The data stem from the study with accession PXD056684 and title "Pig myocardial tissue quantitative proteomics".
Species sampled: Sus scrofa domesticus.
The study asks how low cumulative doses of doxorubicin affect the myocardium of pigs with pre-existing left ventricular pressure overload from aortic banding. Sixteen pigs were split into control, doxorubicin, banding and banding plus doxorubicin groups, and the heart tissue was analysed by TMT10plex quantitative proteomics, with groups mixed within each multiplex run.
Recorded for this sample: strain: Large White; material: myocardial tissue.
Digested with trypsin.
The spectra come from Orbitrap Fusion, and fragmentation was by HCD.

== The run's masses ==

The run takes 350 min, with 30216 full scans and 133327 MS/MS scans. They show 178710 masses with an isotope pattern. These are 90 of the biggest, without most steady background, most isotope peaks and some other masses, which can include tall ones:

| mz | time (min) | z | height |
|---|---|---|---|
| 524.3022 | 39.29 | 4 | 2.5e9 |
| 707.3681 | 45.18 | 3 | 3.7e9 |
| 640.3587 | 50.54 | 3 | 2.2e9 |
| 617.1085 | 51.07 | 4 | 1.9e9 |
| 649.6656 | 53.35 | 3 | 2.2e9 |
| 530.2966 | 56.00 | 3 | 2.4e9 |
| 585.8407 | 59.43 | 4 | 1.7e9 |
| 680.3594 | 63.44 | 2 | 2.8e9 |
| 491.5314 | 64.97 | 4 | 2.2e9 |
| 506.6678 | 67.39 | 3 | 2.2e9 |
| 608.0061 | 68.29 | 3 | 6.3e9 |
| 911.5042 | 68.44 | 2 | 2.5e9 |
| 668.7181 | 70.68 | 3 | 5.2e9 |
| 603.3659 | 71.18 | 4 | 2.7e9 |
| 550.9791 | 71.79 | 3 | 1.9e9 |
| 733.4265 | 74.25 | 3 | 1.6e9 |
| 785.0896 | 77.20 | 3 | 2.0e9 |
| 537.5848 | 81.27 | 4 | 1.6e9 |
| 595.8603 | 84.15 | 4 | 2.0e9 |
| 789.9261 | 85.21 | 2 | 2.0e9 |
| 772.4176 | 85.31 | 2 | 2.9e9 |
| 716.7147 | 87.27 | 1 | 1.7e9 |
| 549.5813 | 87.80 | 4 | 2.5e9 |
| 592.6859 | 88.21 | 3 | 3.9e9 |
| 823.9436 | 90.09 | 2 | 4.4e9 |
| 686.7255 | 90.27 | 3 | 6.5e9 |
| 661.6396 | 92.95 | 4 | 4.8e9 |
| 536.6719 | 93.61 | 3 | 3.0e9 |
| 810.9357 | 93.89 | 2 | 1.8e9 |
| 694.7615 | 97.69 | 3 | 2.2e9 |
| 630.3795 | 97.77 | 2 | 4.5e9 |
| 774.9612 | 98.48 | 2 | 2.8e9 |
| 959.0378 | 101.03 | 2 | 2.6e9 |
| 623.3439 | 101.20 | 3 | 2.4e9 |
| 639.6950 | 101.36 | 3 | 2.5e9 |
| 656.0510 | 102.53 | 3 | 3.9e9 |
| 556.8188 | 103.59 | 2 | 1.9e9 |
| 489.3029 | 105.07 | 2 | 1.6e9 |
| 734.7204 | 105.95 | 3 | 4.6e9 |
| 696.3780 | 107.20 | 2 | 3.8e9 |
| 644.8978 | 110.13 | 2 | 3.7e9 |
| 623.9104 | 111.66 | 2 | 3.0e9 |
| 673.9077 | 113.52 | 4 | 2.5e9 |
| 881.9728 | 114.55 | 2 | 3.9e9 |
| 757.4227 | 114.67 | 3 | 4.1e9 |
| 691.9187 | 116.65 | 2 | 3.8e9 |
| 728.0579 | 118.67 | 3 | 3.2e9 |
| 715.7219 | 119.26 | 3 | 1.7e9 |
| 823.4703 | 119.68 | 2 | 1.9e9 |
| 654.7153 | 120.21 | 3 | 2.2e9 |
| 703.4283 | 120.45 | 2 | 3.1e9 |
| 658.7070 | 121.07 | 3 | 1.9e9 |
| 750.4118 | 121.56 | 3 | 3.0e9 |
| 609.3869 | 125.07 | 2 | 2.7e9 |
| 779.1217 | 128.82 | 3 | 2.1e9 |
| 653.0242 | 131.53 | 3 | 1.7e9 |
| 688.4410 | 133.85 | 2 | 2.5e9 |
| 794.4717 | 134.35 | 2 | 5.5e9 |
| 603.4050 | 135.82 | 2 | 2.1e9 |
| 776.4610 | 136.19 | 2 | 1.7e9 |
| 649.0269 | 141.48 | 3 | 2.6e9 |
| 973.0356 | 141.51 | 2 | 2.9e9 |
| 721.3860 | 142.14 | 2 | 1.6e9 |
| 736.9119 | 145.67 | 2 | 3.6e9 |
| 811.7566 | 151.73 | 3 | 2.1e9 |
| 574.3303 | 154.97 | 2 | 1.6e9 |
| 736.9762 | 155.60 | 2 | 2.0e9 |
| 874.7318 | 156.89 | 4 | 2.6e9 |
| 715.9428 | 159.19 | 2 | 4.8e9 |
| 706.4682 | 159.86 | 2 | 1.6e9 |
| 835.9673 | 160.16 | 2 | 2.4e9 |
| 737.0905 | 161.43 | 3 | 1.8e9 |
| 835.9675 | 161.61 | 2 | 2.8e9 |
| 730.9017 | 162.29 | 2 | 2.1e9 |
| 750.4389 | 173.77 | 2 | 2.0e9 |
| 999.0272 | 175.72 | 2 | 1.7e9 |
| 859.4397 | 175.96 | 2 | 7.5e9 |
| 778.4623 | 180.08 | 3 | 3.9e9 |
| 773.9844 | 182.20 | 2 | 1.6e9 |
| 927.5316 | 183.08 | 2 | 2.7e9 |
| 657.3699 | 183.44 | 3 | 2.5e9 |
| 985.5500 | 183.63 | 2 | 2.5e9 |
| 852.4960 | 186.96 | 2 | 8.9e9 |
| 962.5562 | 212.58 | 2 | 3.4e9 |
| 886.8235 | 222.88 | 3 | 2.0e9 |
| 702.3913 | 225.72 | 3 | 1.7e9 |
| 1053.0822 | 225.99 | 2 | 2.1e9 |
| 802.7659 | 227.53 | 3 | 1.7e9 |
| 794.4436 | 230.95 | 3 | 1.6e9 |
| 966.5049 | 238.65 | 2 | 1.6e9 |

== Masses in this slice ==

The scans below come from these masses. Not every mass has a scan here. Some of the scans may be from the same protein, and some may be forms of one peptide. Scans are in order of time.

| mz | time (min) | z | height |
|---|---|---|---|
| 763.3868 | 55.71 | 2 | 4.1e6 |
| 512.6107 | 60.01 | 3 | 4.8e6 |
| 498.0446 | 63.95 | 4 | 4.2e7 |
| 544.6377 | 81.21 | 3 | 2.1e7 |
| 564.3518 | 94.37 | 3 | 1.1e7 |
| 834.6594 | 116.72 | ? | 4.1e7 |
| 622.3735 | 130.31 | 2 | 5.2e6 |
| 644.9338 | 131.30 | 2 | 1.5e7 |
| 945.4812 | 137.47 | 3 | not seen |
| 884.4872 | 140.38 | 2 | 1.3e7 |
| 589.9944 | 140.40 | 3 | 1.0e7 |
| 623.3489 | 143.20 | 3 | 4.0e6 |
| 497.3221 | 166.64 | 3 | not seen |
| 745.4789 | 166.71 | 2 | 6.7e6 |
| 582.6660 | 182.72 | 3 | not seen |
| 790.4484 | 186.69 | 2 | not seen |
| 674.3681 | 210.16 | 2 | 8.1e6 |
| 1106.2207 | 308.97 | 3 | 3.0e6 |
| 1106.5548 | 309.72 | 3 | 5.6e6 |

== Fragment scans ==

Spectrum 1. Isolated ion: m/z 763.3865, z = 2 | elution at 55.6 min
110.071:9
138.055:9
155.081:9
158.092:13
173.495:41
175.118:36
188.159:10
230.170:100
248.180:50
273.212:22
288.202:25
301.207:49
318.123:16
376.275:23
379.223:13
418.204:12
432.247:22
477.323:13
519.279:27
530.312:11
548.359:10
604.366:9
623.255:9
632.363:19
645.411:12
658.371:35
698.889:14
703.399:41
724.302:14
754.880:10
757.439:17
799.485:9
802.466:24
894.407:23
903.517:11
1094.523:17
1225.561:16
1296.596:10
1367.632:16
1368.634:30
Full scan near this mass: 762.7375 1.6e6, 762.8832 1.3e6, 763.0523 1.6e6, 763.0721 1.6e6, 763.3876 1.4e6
Marked peaks: 175.118 y1 +R | 623.255 y6 | 724.302 y7 +T | 894.407 y9 +AV | 1094.523 y11 +SI | 1225.561 y12 +M | 301.207 b1 +[TMT6plex]-A | 432.247 b2 +M | 519.279 b3 +S | 632.363 b4 +I | 703.399 b5 +A | 802.466 b6 +V | 903.517 b7 +T | 158.092 y1-NH3 | 318.123 y2-NH3 | 273.212 a1 | 604.366 a4 | 230.170 tag ion
Proposed sequence: [TMT6plex]-AMSIAVTGSGSC[Carbamidomethyl]R 99%
From: Dystroglycan 1 (DAG1, Q29243)

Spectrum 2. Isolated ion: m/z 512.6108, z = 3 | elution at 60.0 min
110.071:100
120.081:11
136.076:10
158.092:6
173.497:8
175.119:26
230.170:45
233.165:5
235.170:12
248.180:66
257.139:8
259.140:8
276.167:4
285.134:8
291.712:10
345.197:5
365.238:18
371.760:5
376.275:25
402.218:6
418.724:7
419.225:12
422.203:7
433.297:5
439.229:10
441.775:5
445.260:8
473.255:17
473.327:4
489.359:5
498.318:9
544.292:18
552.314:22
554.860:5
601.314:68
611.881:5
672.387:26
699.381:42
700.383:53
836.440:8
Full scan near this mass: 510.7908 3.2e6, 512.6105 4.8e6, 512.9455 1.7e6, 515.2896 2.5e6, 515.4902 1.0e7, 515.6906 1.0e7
Marked peaks: 175.119 y1 +R | 276.167 y2 +T | 439.229 y3 +Y | 552.314 y4 +I | 699.381 y5 +F | 836.440 y6 +H | 418.724 y6^2+ | 345.197 b1 +[TMT6plex]-D | 402.218 b2 +G | 473.255 b3 +A | 544.292 b4 +A | 601.314 b5 +G | 700.383 b6 +V | 419.225 b7^2+ +H | 158.092 y1-NH3 | 259.140 y2-NH3 | 422.203 y3-NH3 | 445.260 a3 | 672.387 a6 | 257.139 int(HF-CO) | 285.134 int(HF) | 110.071 H immonium | 120.081 F immonium | 136.076 Y immonium | 230.170 tag ion
Proposed sequence: [TMT6plex]-DGAAGVHFIYTR 99%
From: a variant or close relative of Heterogeneous nuclear ribonucleoprotein H isoform X1 (A0A4X1VVA1)

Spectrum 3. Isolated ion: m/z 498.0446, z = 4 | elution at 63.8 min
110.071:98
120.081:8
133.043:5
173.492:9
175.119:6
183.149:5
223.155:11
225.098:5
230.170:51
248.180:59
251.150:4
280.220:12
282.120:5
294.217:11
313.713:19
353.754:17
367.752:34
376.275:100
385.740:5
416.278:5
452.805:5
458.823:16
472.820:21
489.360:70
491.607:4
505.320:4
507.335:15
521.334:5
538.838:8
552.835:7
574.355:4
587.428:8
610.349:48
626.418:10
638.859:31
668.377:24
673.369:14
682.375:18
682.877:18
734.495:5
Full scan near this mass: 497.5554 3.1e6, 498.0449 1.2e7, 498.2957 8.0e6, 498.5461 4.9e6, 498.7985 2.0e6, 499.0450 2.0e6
Marked peaks: 376.275 y1 +K[TMT6plex] | 489.360 y2 +I | 626.418 y3 +H | 313.713 y3^2+ | 385.740 y5^2+ +GS | 587.428 b1 +[TMT6plex]-K[TMT6plex] | 294.217 b1^2+ | 734.495 b2 +F | 367.752 b2^2+ | 416.278 b3^2+ +P | 472.820 b4^2+ +L | 552.835 b5^2+ +C[Carbamidomethyl] | 610.349 b6^2+ +D | 638.859 b7^2+ +G | 682.375 b8^2+ +S | 673.369 b8-H2O^2+ | 223.155 int(HI-CO) | 225.098 int(SH) | 251.150 int(HI) | 282.120 int(GSH) | 110.071 H immonium | 120.081 F immonium | 133.043 C(cam) immonium | 230.170 tag ion | 682.877 b8^2+ iso1
Proposed sequence: [TMT6plex]-K[TMT6plex]FPLC[Carbamidomethyl]DGSHIK[TMT6plex] 99%
From: CDGSH iron-sulfur domain-containing protein 2 (A0A8D1FI88)

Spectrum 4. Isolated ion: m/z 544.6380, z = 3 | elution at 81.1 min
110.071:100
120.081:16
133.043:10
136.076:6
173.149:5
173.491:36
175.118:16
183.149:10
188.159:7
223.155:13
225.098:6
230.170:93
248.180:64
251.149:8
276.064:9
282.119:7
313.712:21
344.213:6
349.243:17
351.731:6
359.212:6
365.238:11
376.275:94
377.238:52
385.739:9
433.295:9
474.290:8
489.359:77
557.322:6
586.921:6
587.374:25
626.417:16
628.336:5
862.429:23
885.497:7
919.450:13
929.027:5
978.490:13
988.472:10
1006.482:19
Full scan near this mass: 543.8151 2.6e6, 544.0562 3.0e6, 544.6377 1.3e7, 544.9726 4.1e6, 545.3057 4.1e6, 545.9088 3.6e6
Relative to scan 3, this peptide measures about 357.26 Da lighter. Recurring here: that scan's y1, y2, y3, y3^2+ and y5^2+. Shifted by that mass: that scan's b2 to 377.238 (b1 here).
Marked peaks: 376.275 y1 +K[TMT6plex] | 489.359 y2 +I | 626.417 y3 +H | 313.712 y3^2+ | 385.739 y5^2+ +GS | 885.497 y6 +D | 628.336 y9^2+ +PLC[Carbamidomethyl] | 377.238 b1 +[TMT6plex]-F | 474.290 b2 +P | 587.374 b3 +L | 862.429 b5 +C[Carbamidomethyl]D | 919.450 b6 +G | 1006.482 b7 +S | 988.472 b7-H2O | 349.243 a1 | 978.490 a7 | 223.155 int(HI-CO) | 225.098 int(SH) | 251.149 int(HI) | 276.064 int(C[Carbamidomethyl]D) | 282.119 int(GSH) | 110.071 H immonium | 120.081 F immonium | 133.043 C(cam) immonium | 230.170 tag ion
Proposed sequence: [TMT6plex]-FPLC[Carbamidomethyl]DGSHIK[TMT6plex] 99%
From: CDGSH iron-sulfur domain-containing protein 2 (A0A8D1FI88)

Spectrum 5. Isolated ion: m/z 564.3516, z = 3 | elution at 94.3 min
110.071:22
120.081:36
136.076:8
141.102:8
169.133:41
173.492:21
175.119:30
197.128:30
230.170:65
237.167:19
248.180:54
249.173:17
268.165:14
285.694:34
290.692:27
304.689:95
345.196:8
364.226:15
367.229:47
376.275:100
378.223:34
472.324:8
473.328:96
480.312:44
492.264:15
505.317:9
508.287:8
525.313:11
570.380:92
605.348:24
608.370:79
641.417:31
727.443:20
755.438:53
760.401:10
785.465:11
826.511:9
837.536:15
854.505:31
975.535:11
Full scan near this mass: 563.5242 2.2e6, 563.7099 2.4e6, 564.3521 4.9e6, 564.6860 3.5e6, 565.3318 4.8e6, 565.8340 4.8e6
Marked peaks: 376.275 y1 +K[TMT6plex] | 473.328 y2 +P | 237.167 y2^2+ | 570.380 y3 +P | 285.694 y3^2+ | 641.417 y4 +A | 837.536 y6 +PV | 367.229 b1 +[TMT6plex]-H | 480.312 b2 +L | 608.370 b3 +Q | 304.689 b3^2+ | 755.438 b4 +F | 378.223 b4^2+ | 854.505 b5 +V | 727.443 a4 | 826.511 a5 | 169.133 int(VP-CO) | 197.128 int(VP) | 268.165 int(PVA) | 110.071 H immonium | 120.081 F immonium | 230.170 tag ion
Proposed sequence: [TMT6plex]-HLQFVPVAPPK[TMT6plex] 99%
From: Dystroglycan 1 (DAG1, Q29243)

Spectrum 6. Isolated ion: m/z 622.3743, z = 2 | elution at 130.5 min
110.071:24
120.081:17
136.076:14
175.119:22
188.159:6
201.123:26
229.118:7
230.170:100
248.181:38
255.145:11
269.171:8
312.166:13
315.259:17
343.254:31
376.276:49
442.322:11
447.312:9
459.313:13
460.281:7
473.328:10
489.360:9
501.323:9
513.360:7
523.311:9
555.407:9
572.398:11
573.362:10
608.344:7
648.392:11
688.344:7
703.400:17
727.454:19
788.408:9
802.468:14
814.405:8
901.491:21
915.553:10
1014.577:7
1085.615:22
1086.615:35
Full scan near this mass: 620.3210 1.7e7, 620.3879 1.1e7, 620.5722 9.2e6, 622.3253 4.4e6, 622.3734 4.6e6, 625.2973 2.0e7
Marked peaks: 175.119 y1 +R | 788.408 y7 | 901.491 y8 +L | 343.254 b1 +[TMT6plex]-L | 703.400 b4 +LSC[Carbamidomethyl] | 802.468 b5 +V | 915.553 b6 +L | 255.145 y2-NH3 | 312.166 y3-NH3 | 315.259 a1 | 230.170 tag ion
Proposed sequence: [TMT6plex]-LLSC[Carbamidomethyl]VLGPR 99%
From: Phosphatidylserine lipase ABHD16A (A0A8D0QJY2)

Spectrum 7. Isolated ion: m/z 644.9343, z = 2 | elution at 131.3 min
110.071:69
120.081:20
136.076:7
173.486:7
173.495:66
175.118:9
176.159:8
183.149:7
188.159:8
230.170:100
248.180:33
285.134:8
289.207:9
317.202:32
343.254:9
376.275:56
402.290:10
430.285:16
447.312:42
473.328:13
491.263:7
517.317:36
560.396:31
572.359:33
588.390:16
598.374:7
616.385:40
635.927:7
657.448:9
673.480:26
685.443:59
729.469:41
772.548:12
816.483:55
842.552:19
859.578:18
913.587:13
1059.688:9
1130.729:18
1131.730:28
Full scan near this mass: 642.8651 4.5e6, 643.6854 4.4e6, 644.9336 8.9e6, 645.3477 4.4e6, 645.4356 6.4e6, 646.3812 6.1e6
Marked peaks: 376.275 y1 +K[TMT6plex] | 447.312 y2 +A | 560.396 y3 +L | 673.480 y4 +I | 772.548 y5 +V | 859.578 y6 +S | 317.202 b1 +[TMT6plex]-S | 430.285 b2 +L | 517.317 b3 +S | 616.385 b4 +V | 729.469 b5 +I | 842.552 b6 +L | 913.587 b7 +A | 598.374 b4-H2O | 289.207 a1 | 402.290 a2 | 588.390 a4 | 635.927 precursor-H2O^2+ | 230.170 tag ion
Proposed sequence: [TMT6plex]-SLSVILAK[TMT6plex] 99%
From: LDL receptor related protein associated protein 1 (A0A8D0T9E3)

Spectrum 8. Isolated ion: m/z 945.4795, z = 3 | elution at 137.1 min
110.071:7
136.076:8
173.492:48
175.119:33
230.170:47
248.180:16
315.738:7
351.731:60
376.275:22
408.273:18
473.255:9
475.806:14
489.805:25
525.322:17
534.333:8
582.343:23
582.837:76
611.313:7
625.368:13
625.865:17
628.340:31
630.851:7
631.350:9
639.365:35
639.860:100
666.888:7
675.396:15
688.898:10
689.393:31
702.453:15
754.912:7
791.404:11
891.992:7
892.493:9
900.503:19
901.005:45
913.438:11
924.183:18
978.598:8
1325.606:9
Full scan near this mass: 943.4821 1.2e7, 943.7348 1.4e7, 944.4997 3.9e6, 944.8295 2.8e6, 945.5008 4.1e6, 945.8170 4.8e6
Marked peaks: none made
Proposed sequence: no peptide assigned

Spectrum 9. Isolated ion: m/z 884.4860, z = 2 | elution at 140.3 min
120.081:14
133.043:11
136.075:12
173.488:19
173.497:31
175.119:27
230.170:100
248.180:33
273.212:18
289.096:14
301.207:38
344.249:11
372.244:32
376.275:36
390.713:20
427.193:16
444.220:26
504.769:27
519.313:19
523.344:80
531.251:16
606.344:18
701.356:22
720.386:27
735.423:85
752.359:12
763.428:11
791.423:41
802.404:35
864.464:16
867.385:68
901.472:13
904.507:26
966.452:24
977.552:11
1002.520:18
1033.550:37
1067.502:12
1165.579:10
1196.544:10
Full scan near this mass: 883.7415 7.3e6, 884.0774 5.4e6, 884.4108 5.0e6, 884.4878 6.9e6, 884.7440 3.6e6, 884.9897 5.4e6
Marked peaks: 376.275 y1 +K[TMT6plex] | 523.344 y2 +F | 735.423 y4 +PD | 864.464 y5 +E | 977.552 y6 +L | 301.207 b1 +[TMT6plex]-A | 372.244 b2 +A | 519.313 b3 +F | 606.344 b4 +S | 720.386 b5 +N | 791.423 b6 +A | 904.507 b7 +L | 1033.550 b8 +E | 273.212 a1 | 344.249 a2 | 763.428 a6 | 120.081 F immonium | 230.170 tag ion
Proposed sequence: [TMT6plex]-AAFSNALEPDFK[TMT6plex] 99%
From: Dystroglycan 1 (DAG1, Q29243)
Probable co-eluting peptide: [TMT6plex]-C[Carbamidomethyl]NFTDVTEC[Carbamidomethyl]QYTVTGLSPGDR (3+, m/z 883.74): 175.119 y1 | 444.220 y4 | 531.251 y5 | 701.356 y7 | 752.359 b4 | 802.404 y8 | 867.385 b5 | 901.472 y9 | 966.452 b6 | 1002.520 y10 | 1067.502 b7 | 1165.579 y11 | 1196.544 b8

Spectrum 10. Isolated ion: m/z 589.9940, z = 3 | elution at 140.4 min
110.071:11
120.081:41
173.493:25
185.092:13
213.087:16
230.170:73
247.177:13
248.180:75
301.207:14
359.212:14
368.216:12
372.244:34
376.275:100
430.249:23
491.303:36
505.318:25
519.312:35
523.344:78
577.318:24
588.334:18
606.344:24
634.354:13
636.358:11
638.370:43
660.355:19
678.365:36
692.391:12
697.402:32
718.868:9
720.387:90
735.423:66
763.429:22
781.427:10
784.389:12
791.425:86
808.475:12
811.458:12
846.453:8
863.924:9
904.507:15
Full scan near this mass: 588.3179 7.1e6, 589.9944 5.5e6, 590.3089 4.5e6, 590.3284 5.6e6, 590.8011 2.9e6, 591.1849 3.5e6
Same neutral mass as scan 9, at another charge and at about the same time. The peaks in common include scan 9's b3, b4, b5, b6, b7, y1, y2 and y4.
Marked peaks: 376.275 y1 +K[TMT6plex] | 523.344 y2 +F | 638.370 y3 +D | 735.423 y4 +P | 368.216 y4^2+ | 301.207 b1 +[TMT6plex]-A | 372.244 b2 +A | 519.312 b3 +F | 606.344 b4 +S | 720.387 b5 +N | 791.425 b6 +A | 904.507 b7 +L | 359.212 y4-H2O^2+ | 846.453 y5-H2O | 588.334 b4-H2O | 692.391 a5 | 763.429 a6 | 185.092 int(PD-CO) | 213.087 int(PD) | 120.081 F immonium | 230.170 tag ion
Proposed sequence: [TMT6plex]-AAFSNALEPDFK[TMT6plex] 99%
From: Dystroglycan 1 (DAG1, Q29243)

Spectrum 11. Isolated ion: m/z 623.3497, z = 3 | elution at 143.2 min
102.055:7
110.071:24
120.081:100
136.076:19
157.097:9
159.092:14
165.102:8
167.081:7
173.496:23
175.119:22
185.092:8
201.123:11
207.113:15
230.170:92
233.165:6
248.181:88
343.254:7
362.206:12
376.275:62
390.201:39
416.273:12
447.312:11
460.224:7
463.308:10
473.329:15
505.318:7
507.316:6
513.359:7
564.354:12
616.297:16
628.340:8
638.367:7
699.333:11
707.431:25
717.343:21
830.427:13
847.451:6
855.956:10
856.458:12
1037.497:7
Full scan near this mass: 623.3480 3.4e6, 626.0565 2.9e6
Marked peaks: 175.119 y1 +R | 416.273 y4^2+ +K[TMT6plex]LW | 1037.497 b7 | 847.451 b10^2+ +K[TMT6plex]LW | 102.055 E immonium | 120.081 F immonium | 159.092 W immonium | 230.170 tag ion
Proposed sequence: [TMT6plex]-FSSEELDK[TMT6plex]LWR 45%
From: LDL receptor related protein associated protein 1 (A0A8D0T9E3), if the peptide is right

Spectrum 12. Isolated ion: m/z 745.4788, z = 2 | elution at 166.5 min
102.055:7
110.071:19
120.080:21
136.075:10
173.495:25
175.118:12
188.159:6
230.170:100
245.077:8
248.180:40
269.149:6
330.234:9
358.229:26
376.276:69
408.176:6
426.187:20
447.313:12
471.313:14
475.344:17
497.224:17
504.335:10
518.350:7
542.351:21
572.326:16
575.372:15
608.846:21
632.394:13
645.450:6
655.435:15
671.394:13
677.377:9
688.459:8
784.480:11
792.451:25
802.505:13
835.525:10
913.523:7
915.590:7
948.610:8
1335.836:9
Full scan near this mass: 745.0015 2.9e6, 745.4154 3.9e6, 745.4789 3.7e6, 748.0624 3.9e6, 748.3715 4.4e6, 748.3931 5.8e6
Marked peaks: 376.276 y1 +K[TMT6plex] | 504.335 y2 +Q | 575.372 y3 +A | 688.459 y4 +L | 835.525 y5 +F | 948.610 y6 +L | 358.229 b1 +[TMT6plex]-Q | 471.313 b2 +L | 542.351 b3 +A | 655.435 b4 +L | 802.505 b5 +F | 915.590 b6 +L | 330.234 a1 | 120.080 F immonium | 230.170 tag ion
Proposed sequence: [TMT6plex]-QLALFLAQK[TMT6plex] 99%
From: Phosphatidylserine lipase ABHD16A (A0A8D0QJY2)

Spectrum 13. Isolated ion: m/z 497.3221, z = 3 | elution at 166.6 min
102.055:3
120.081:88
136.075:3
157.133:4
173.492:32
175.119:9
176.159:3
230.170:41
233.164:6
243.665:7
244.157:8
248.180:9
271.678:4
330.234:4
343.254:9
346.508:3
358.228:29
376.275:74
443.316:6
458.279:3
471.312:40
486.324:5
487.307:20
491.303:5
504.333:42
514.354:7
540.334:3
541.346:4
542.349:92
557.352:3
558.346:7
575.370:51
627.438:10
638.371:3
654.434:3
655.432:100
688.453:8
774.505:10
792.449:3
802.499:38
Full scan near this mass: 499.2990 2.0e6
The same neutral mass as scan 12, in a different charge state and at about the same time. Recurring here: that scan's b2, b3, b4, b5, y1, y2, y3 and y4.
Marked peaks: 376.275 y1 +K[TMT6plex] | 504.333 y2 +Q | 575.370 y3 +A | 688.453 y4 +L | 358.228 b1 +[TMT6plex]-Q | 471.312 b2 +L | 542.349 b3 +A | 655.432 b4 +L | 802.499 b5 +F | 486.324 y2-H2O | 487.307 y2-NH3 | 244.157 y2-NH3^2+ | 558.346 y3-NH3 | 330.234 a1 | 443.316 a2 | 514.354 a3 | 627.438 a4 | 774.505 a5 | 120.081 F immonium | 230.170 tag ion
Proposed sequence: [TMT6plex]-QLALFLAQK[TMT6plex] 99%
From: Phosphatidylserine lipase ABHD16A (A0A8D0QJY2)

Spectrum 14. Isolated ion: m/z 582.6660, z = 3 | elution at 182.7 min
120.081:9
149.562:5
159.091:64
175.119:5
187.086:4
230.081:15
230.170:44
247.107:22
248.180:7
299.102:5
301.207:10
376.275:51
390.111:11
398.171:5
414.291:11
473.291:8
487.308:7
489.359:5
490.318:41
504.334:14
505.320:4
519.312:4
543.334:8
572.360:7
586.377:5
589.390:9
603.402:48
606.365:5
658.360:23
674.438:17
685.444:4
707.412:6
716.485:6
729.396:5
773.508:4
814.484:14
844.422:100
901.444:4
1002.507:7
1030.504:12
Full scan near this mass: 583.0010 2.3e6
Marked peaks: 376.275 y1 +K[TMT6plex] | 490.318 y2 +N | 603.402 y3 +L | 716.485 y4 +I | 301.207 b1 +[TMT6plex]-A | 414.291 b2 +I | 543.334 b3 +E | 658.360 b4 +D | 729.396 b5 +A | 844.422 b6 +D | 1030.504 b7 +W | 473.291 y2-NH3 | 586.377 y3-NH3 | 1002.507 a7 | 159.091 W immonium | 230.170 tag ion
Proposed sequence: [TMT6plex]-AIEDADWILNK[TMT6plex] 99%
From: LYR motif-containing protein 9 (LYRM9, A0A8D1BJ44)

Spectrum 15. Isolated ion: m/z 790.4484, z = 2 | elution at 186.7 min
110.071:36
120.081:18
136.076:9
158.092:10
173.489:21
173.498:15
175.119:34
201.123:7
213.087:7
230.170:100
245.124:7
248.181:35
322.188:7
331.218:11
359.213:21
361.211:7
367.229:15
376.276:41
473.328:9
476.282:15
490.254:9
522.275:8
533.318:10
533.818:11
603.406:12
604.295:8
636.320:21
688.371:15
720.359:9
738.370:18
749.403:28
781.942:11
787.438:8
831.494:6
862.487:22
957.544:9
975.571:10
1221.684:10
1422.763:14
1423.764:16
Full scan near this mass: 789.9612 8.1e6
Marked peaks: 175.119 y1 +R | 476.282 y4 +TLS | 831.494 y7 +LLE | 1221.684 y10 +YNI | 359.213 b1 +[TMT6plex]-E | 522.275 b2 +Y | 636.320 b3 +N | 749.403 b4 +I | 862.487 b5 +L | 975.571 b6 +L | 158.092 y1-NH3 | 245.124 y2-NH3 | 331.218 a1 | 781.942 precursor-NH3^2+ | 136.076 Y immonium | 230.170 tag ion
Proposed sequence: [TMT6plex]-EYNILLETLSR 99%
From: LDL receptor related protein associated protein 1 (A0A8D0T9E3)

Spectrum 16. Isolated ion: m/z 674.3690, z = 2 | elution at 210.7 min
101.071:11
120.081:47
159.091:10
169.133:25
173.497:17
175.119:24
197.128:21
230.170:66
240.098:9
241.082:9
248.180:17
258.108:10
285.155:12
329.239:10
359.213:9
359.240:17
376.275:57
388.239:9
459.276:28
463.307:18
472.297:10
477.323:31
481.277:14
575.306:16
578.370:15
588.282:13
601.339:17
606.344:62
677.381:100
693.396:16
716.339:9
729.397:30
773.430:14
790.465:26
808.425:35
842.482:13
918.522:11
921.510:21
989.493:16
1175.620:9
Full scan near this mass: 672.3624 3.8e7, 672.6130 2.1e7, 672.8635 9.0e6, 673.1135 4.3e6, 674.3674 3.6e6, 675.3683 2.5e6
Marked peaks: 175.119 y1 +R | 359.240 y3 +LA | 773.430 y6 +LWD | 329.239 b1 +[TMT6plex]-V | 575.306 b3 +MD | 989.493 b6 +LWD | 159.091 W immonium | 230.170 tag ion
Proposed sequence: [TMT6plex]-VMDLWDLAR 90%
From: LDL receptor related protein associated protein 1 (A0A8D0T9E3)

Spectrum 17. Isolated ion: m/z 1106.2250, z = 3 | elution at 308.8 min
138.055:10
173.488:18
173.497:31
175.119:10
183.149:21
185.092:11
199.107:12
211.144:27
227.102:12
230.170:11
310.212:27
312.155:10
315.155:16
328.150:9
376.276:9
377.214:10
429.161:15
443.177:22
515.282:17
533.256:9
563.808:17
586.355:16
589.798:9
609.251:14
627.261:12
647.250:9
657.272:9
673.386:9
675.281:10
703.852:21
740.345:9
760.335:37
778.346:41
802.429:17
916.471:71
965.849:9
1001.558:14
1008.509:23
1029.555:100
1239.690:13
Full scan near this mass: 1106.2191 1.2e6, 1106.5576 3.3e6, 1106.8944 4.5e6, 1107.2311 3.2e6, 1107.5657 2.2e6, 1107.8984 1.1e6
Marked peaks: 175.119 y1 +R | 533.256 y8^2+ | 589.798 y9^2+ +L | 802.429 b9^2+ | 230.170 tag ion
Proposed sequence: [TMT6plex]-K[TMT6plex]MVDRWQNSHTHC[Carbamidomethyl]LWQM[Oxidation]TLSQR 55%; else [TMT6plex]-K[TMT6plex]M[Oxidation]VDRWQNSHTHC[Carbamidomethyl]LWQMTLSQR 5%
The doubt is over which residue is modified.
From: Cilia and flagella associated protein 141 (CFAP141, A0A8D0ND95), if the peptide is right

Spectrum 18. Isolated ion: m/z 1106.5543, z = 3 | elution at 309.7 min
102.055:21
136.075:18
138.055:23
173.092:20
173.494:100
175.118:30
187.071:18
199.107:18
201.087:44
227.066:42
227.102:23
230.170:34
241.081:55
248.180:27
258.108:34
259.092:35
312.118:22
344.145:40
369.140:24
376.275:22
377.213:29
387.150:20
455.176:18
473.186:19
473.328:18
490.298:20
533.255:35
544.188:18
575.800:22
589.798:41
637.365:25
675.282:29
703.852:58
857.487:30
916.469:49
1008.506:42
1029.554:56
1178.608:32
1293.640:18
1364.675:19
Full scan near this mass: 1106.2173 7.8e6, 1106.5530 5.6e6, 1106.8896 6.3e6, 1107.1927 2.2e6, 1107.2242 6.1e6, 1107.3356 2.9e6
Marked peaks: 175.118 y1 +R | 533.255 y8^2+ | 1178.608 y9 +L | 589.798 y9^2+ | 230.170 tag ion
Proposed sequence: [TMT6plex]-K[TMT6plex]MVDRWQN[Deamidated]SHTHC[Carbamidomethyl]LWQM[Oxidation]TLSQR 20%; else [TMT6plex]-K[TMT6plex]MVDRWQ[Deamidated]NSHTHC[Carbamidomethyl]LWQM[Oxidation]TLSQR 10%
From: Cilia and flagella associated protein 141 (CFAP141, A0A8D0ND95), if the peptide is right

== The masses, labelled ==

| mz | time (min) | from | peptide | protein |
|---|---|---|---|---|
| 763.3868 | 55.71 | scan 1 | [TMT6plex]-AMSIAVTGSGSC[Carbamidomethyl]R | DAG1 |
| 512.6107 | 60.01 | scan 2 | [TMT6plex]-DGAAGVHFIYTR | a variant or close relative of Heterogeneous nuclear ribonucleoprotein H isoform X1 (A0A4X1VVA1) |
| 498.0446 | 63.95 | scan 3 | [TMT6plex]-K[TMT6plex]FPLC[Carbamidomethyl]DGSHIK[TMT6plex] | CDGSH iron-sulfur domain-containing protein 2 (A0A8D1FI88) |
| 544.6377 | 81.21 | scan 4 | [TMT6plex]-FPLC[Carbamidomethyl]DGSHIK[TMT6plex] | CDGSH iron-sulfur domain-containing protein 2 (A0A8D1FI88) |
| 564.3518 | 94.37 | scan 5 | [TMT6plex]-HLQFVPVAPPK[TMT6plex] | DAG1 |
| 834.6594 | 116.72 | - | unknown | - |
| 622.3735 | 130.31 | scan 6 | [TMT6plex]-LLSC[Carbamidomethyl]VLGPR | Phosphatidylserine lipase ABHD16A (A0A8D0QJY2) |
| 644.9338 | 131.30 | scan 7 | [TMT6plex]-SLSVILAK[TMT6plex] | LDL receptor related protein associated protein 1 (A0A8D0T9E3) |
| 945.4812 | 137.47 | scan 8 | unknown | - |
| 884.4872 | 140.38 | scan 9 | [TMT6plex]-AAFSNALEPDFK[TMT6plex] | DAG1 |
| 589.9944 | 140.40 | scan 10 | [TMT6plex]-AAFSNALEPDFK[TMT6plex] | DAG1 |
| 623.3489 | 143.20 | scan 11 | [TMT6plex]-FSSEELDK[TMT6plex]LWR (only a guess) | LDL receptor related protein associated protein 1 (A0A8D0T9E3), if the peptide is right |
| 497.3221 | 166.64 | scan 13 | [TMT6plex]-QLALFLAQK[TMT6plex] | Phosphatidylserine lipase ABHD16A (A0A8D0QJY2) |
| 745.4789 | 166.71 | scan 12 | [TMT6plex]-QLALFLAQK[TMT6plex] | Phosphatidylserine lipase ABHD16A (A0A8D0QJY2) |
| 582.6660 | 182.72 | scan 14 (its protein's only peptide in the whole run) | [TMT6plex]-AIEDADWILNK[TMT6plex] | LYRM9 (rests on one peptide) |
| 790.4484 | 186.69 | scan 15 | [TMT6plex]-EYNILLETLSR | LDL receptor related protein associated protein 1 (A0A8D0T9E3) |
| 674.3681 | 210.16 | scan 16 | [TMT6plex]-VMDLWDLAR | LDL receptor related protein associated protein 1 (A0A8D0T9E3) |
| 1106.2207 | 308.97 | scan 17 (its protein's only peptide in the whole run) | [TMT6plex]-K[TMT6plex]MVDRWQNSHTHC[Carbamidomethyl]LWQM[Oxidation]TLSQR (uncertain) | CFAP141, if the peptide is right (rests on one peptide) |
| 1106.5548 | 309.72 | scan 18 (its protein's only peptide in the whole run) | [TMT6plex]-K[TMT6plex]MVDRWQN[Deamidated]SHTHC[Carbamidomethyl]LWQM[Oxidation]TLSQR (only a guess) | CFAP141, if the peptide is right (rests on one peptide) |

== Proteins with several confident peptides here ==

- Scans 1, 5, 9 and 10: 3 peptides of Dystroglycan 1 (DAG1, Q29243). These scans cover residues 672-707 of its 877 residues.
- Scans 3 and 4: 2 peptides of CDGSH iron-sulfur domain-containing protein 2 (A0A8D1FI88). These scans cover residues 106-116 of its 135 residues.
- Scans 6, 12 and 13: 2 peptides of Phosphatidylserine lipase ABHD16A (A0A8D0QJY2). These scans cover residues 4-12 and 526-534 of its 558 residues.
- Scans 7, 15 and 16: 3 peptides of LDL receptor related protein associated protein 1 (A0A8D0T9E3). These scans cover residues 114-121, 184-194 and 256-264 of its 495 residues. Scan 11 may belong here too.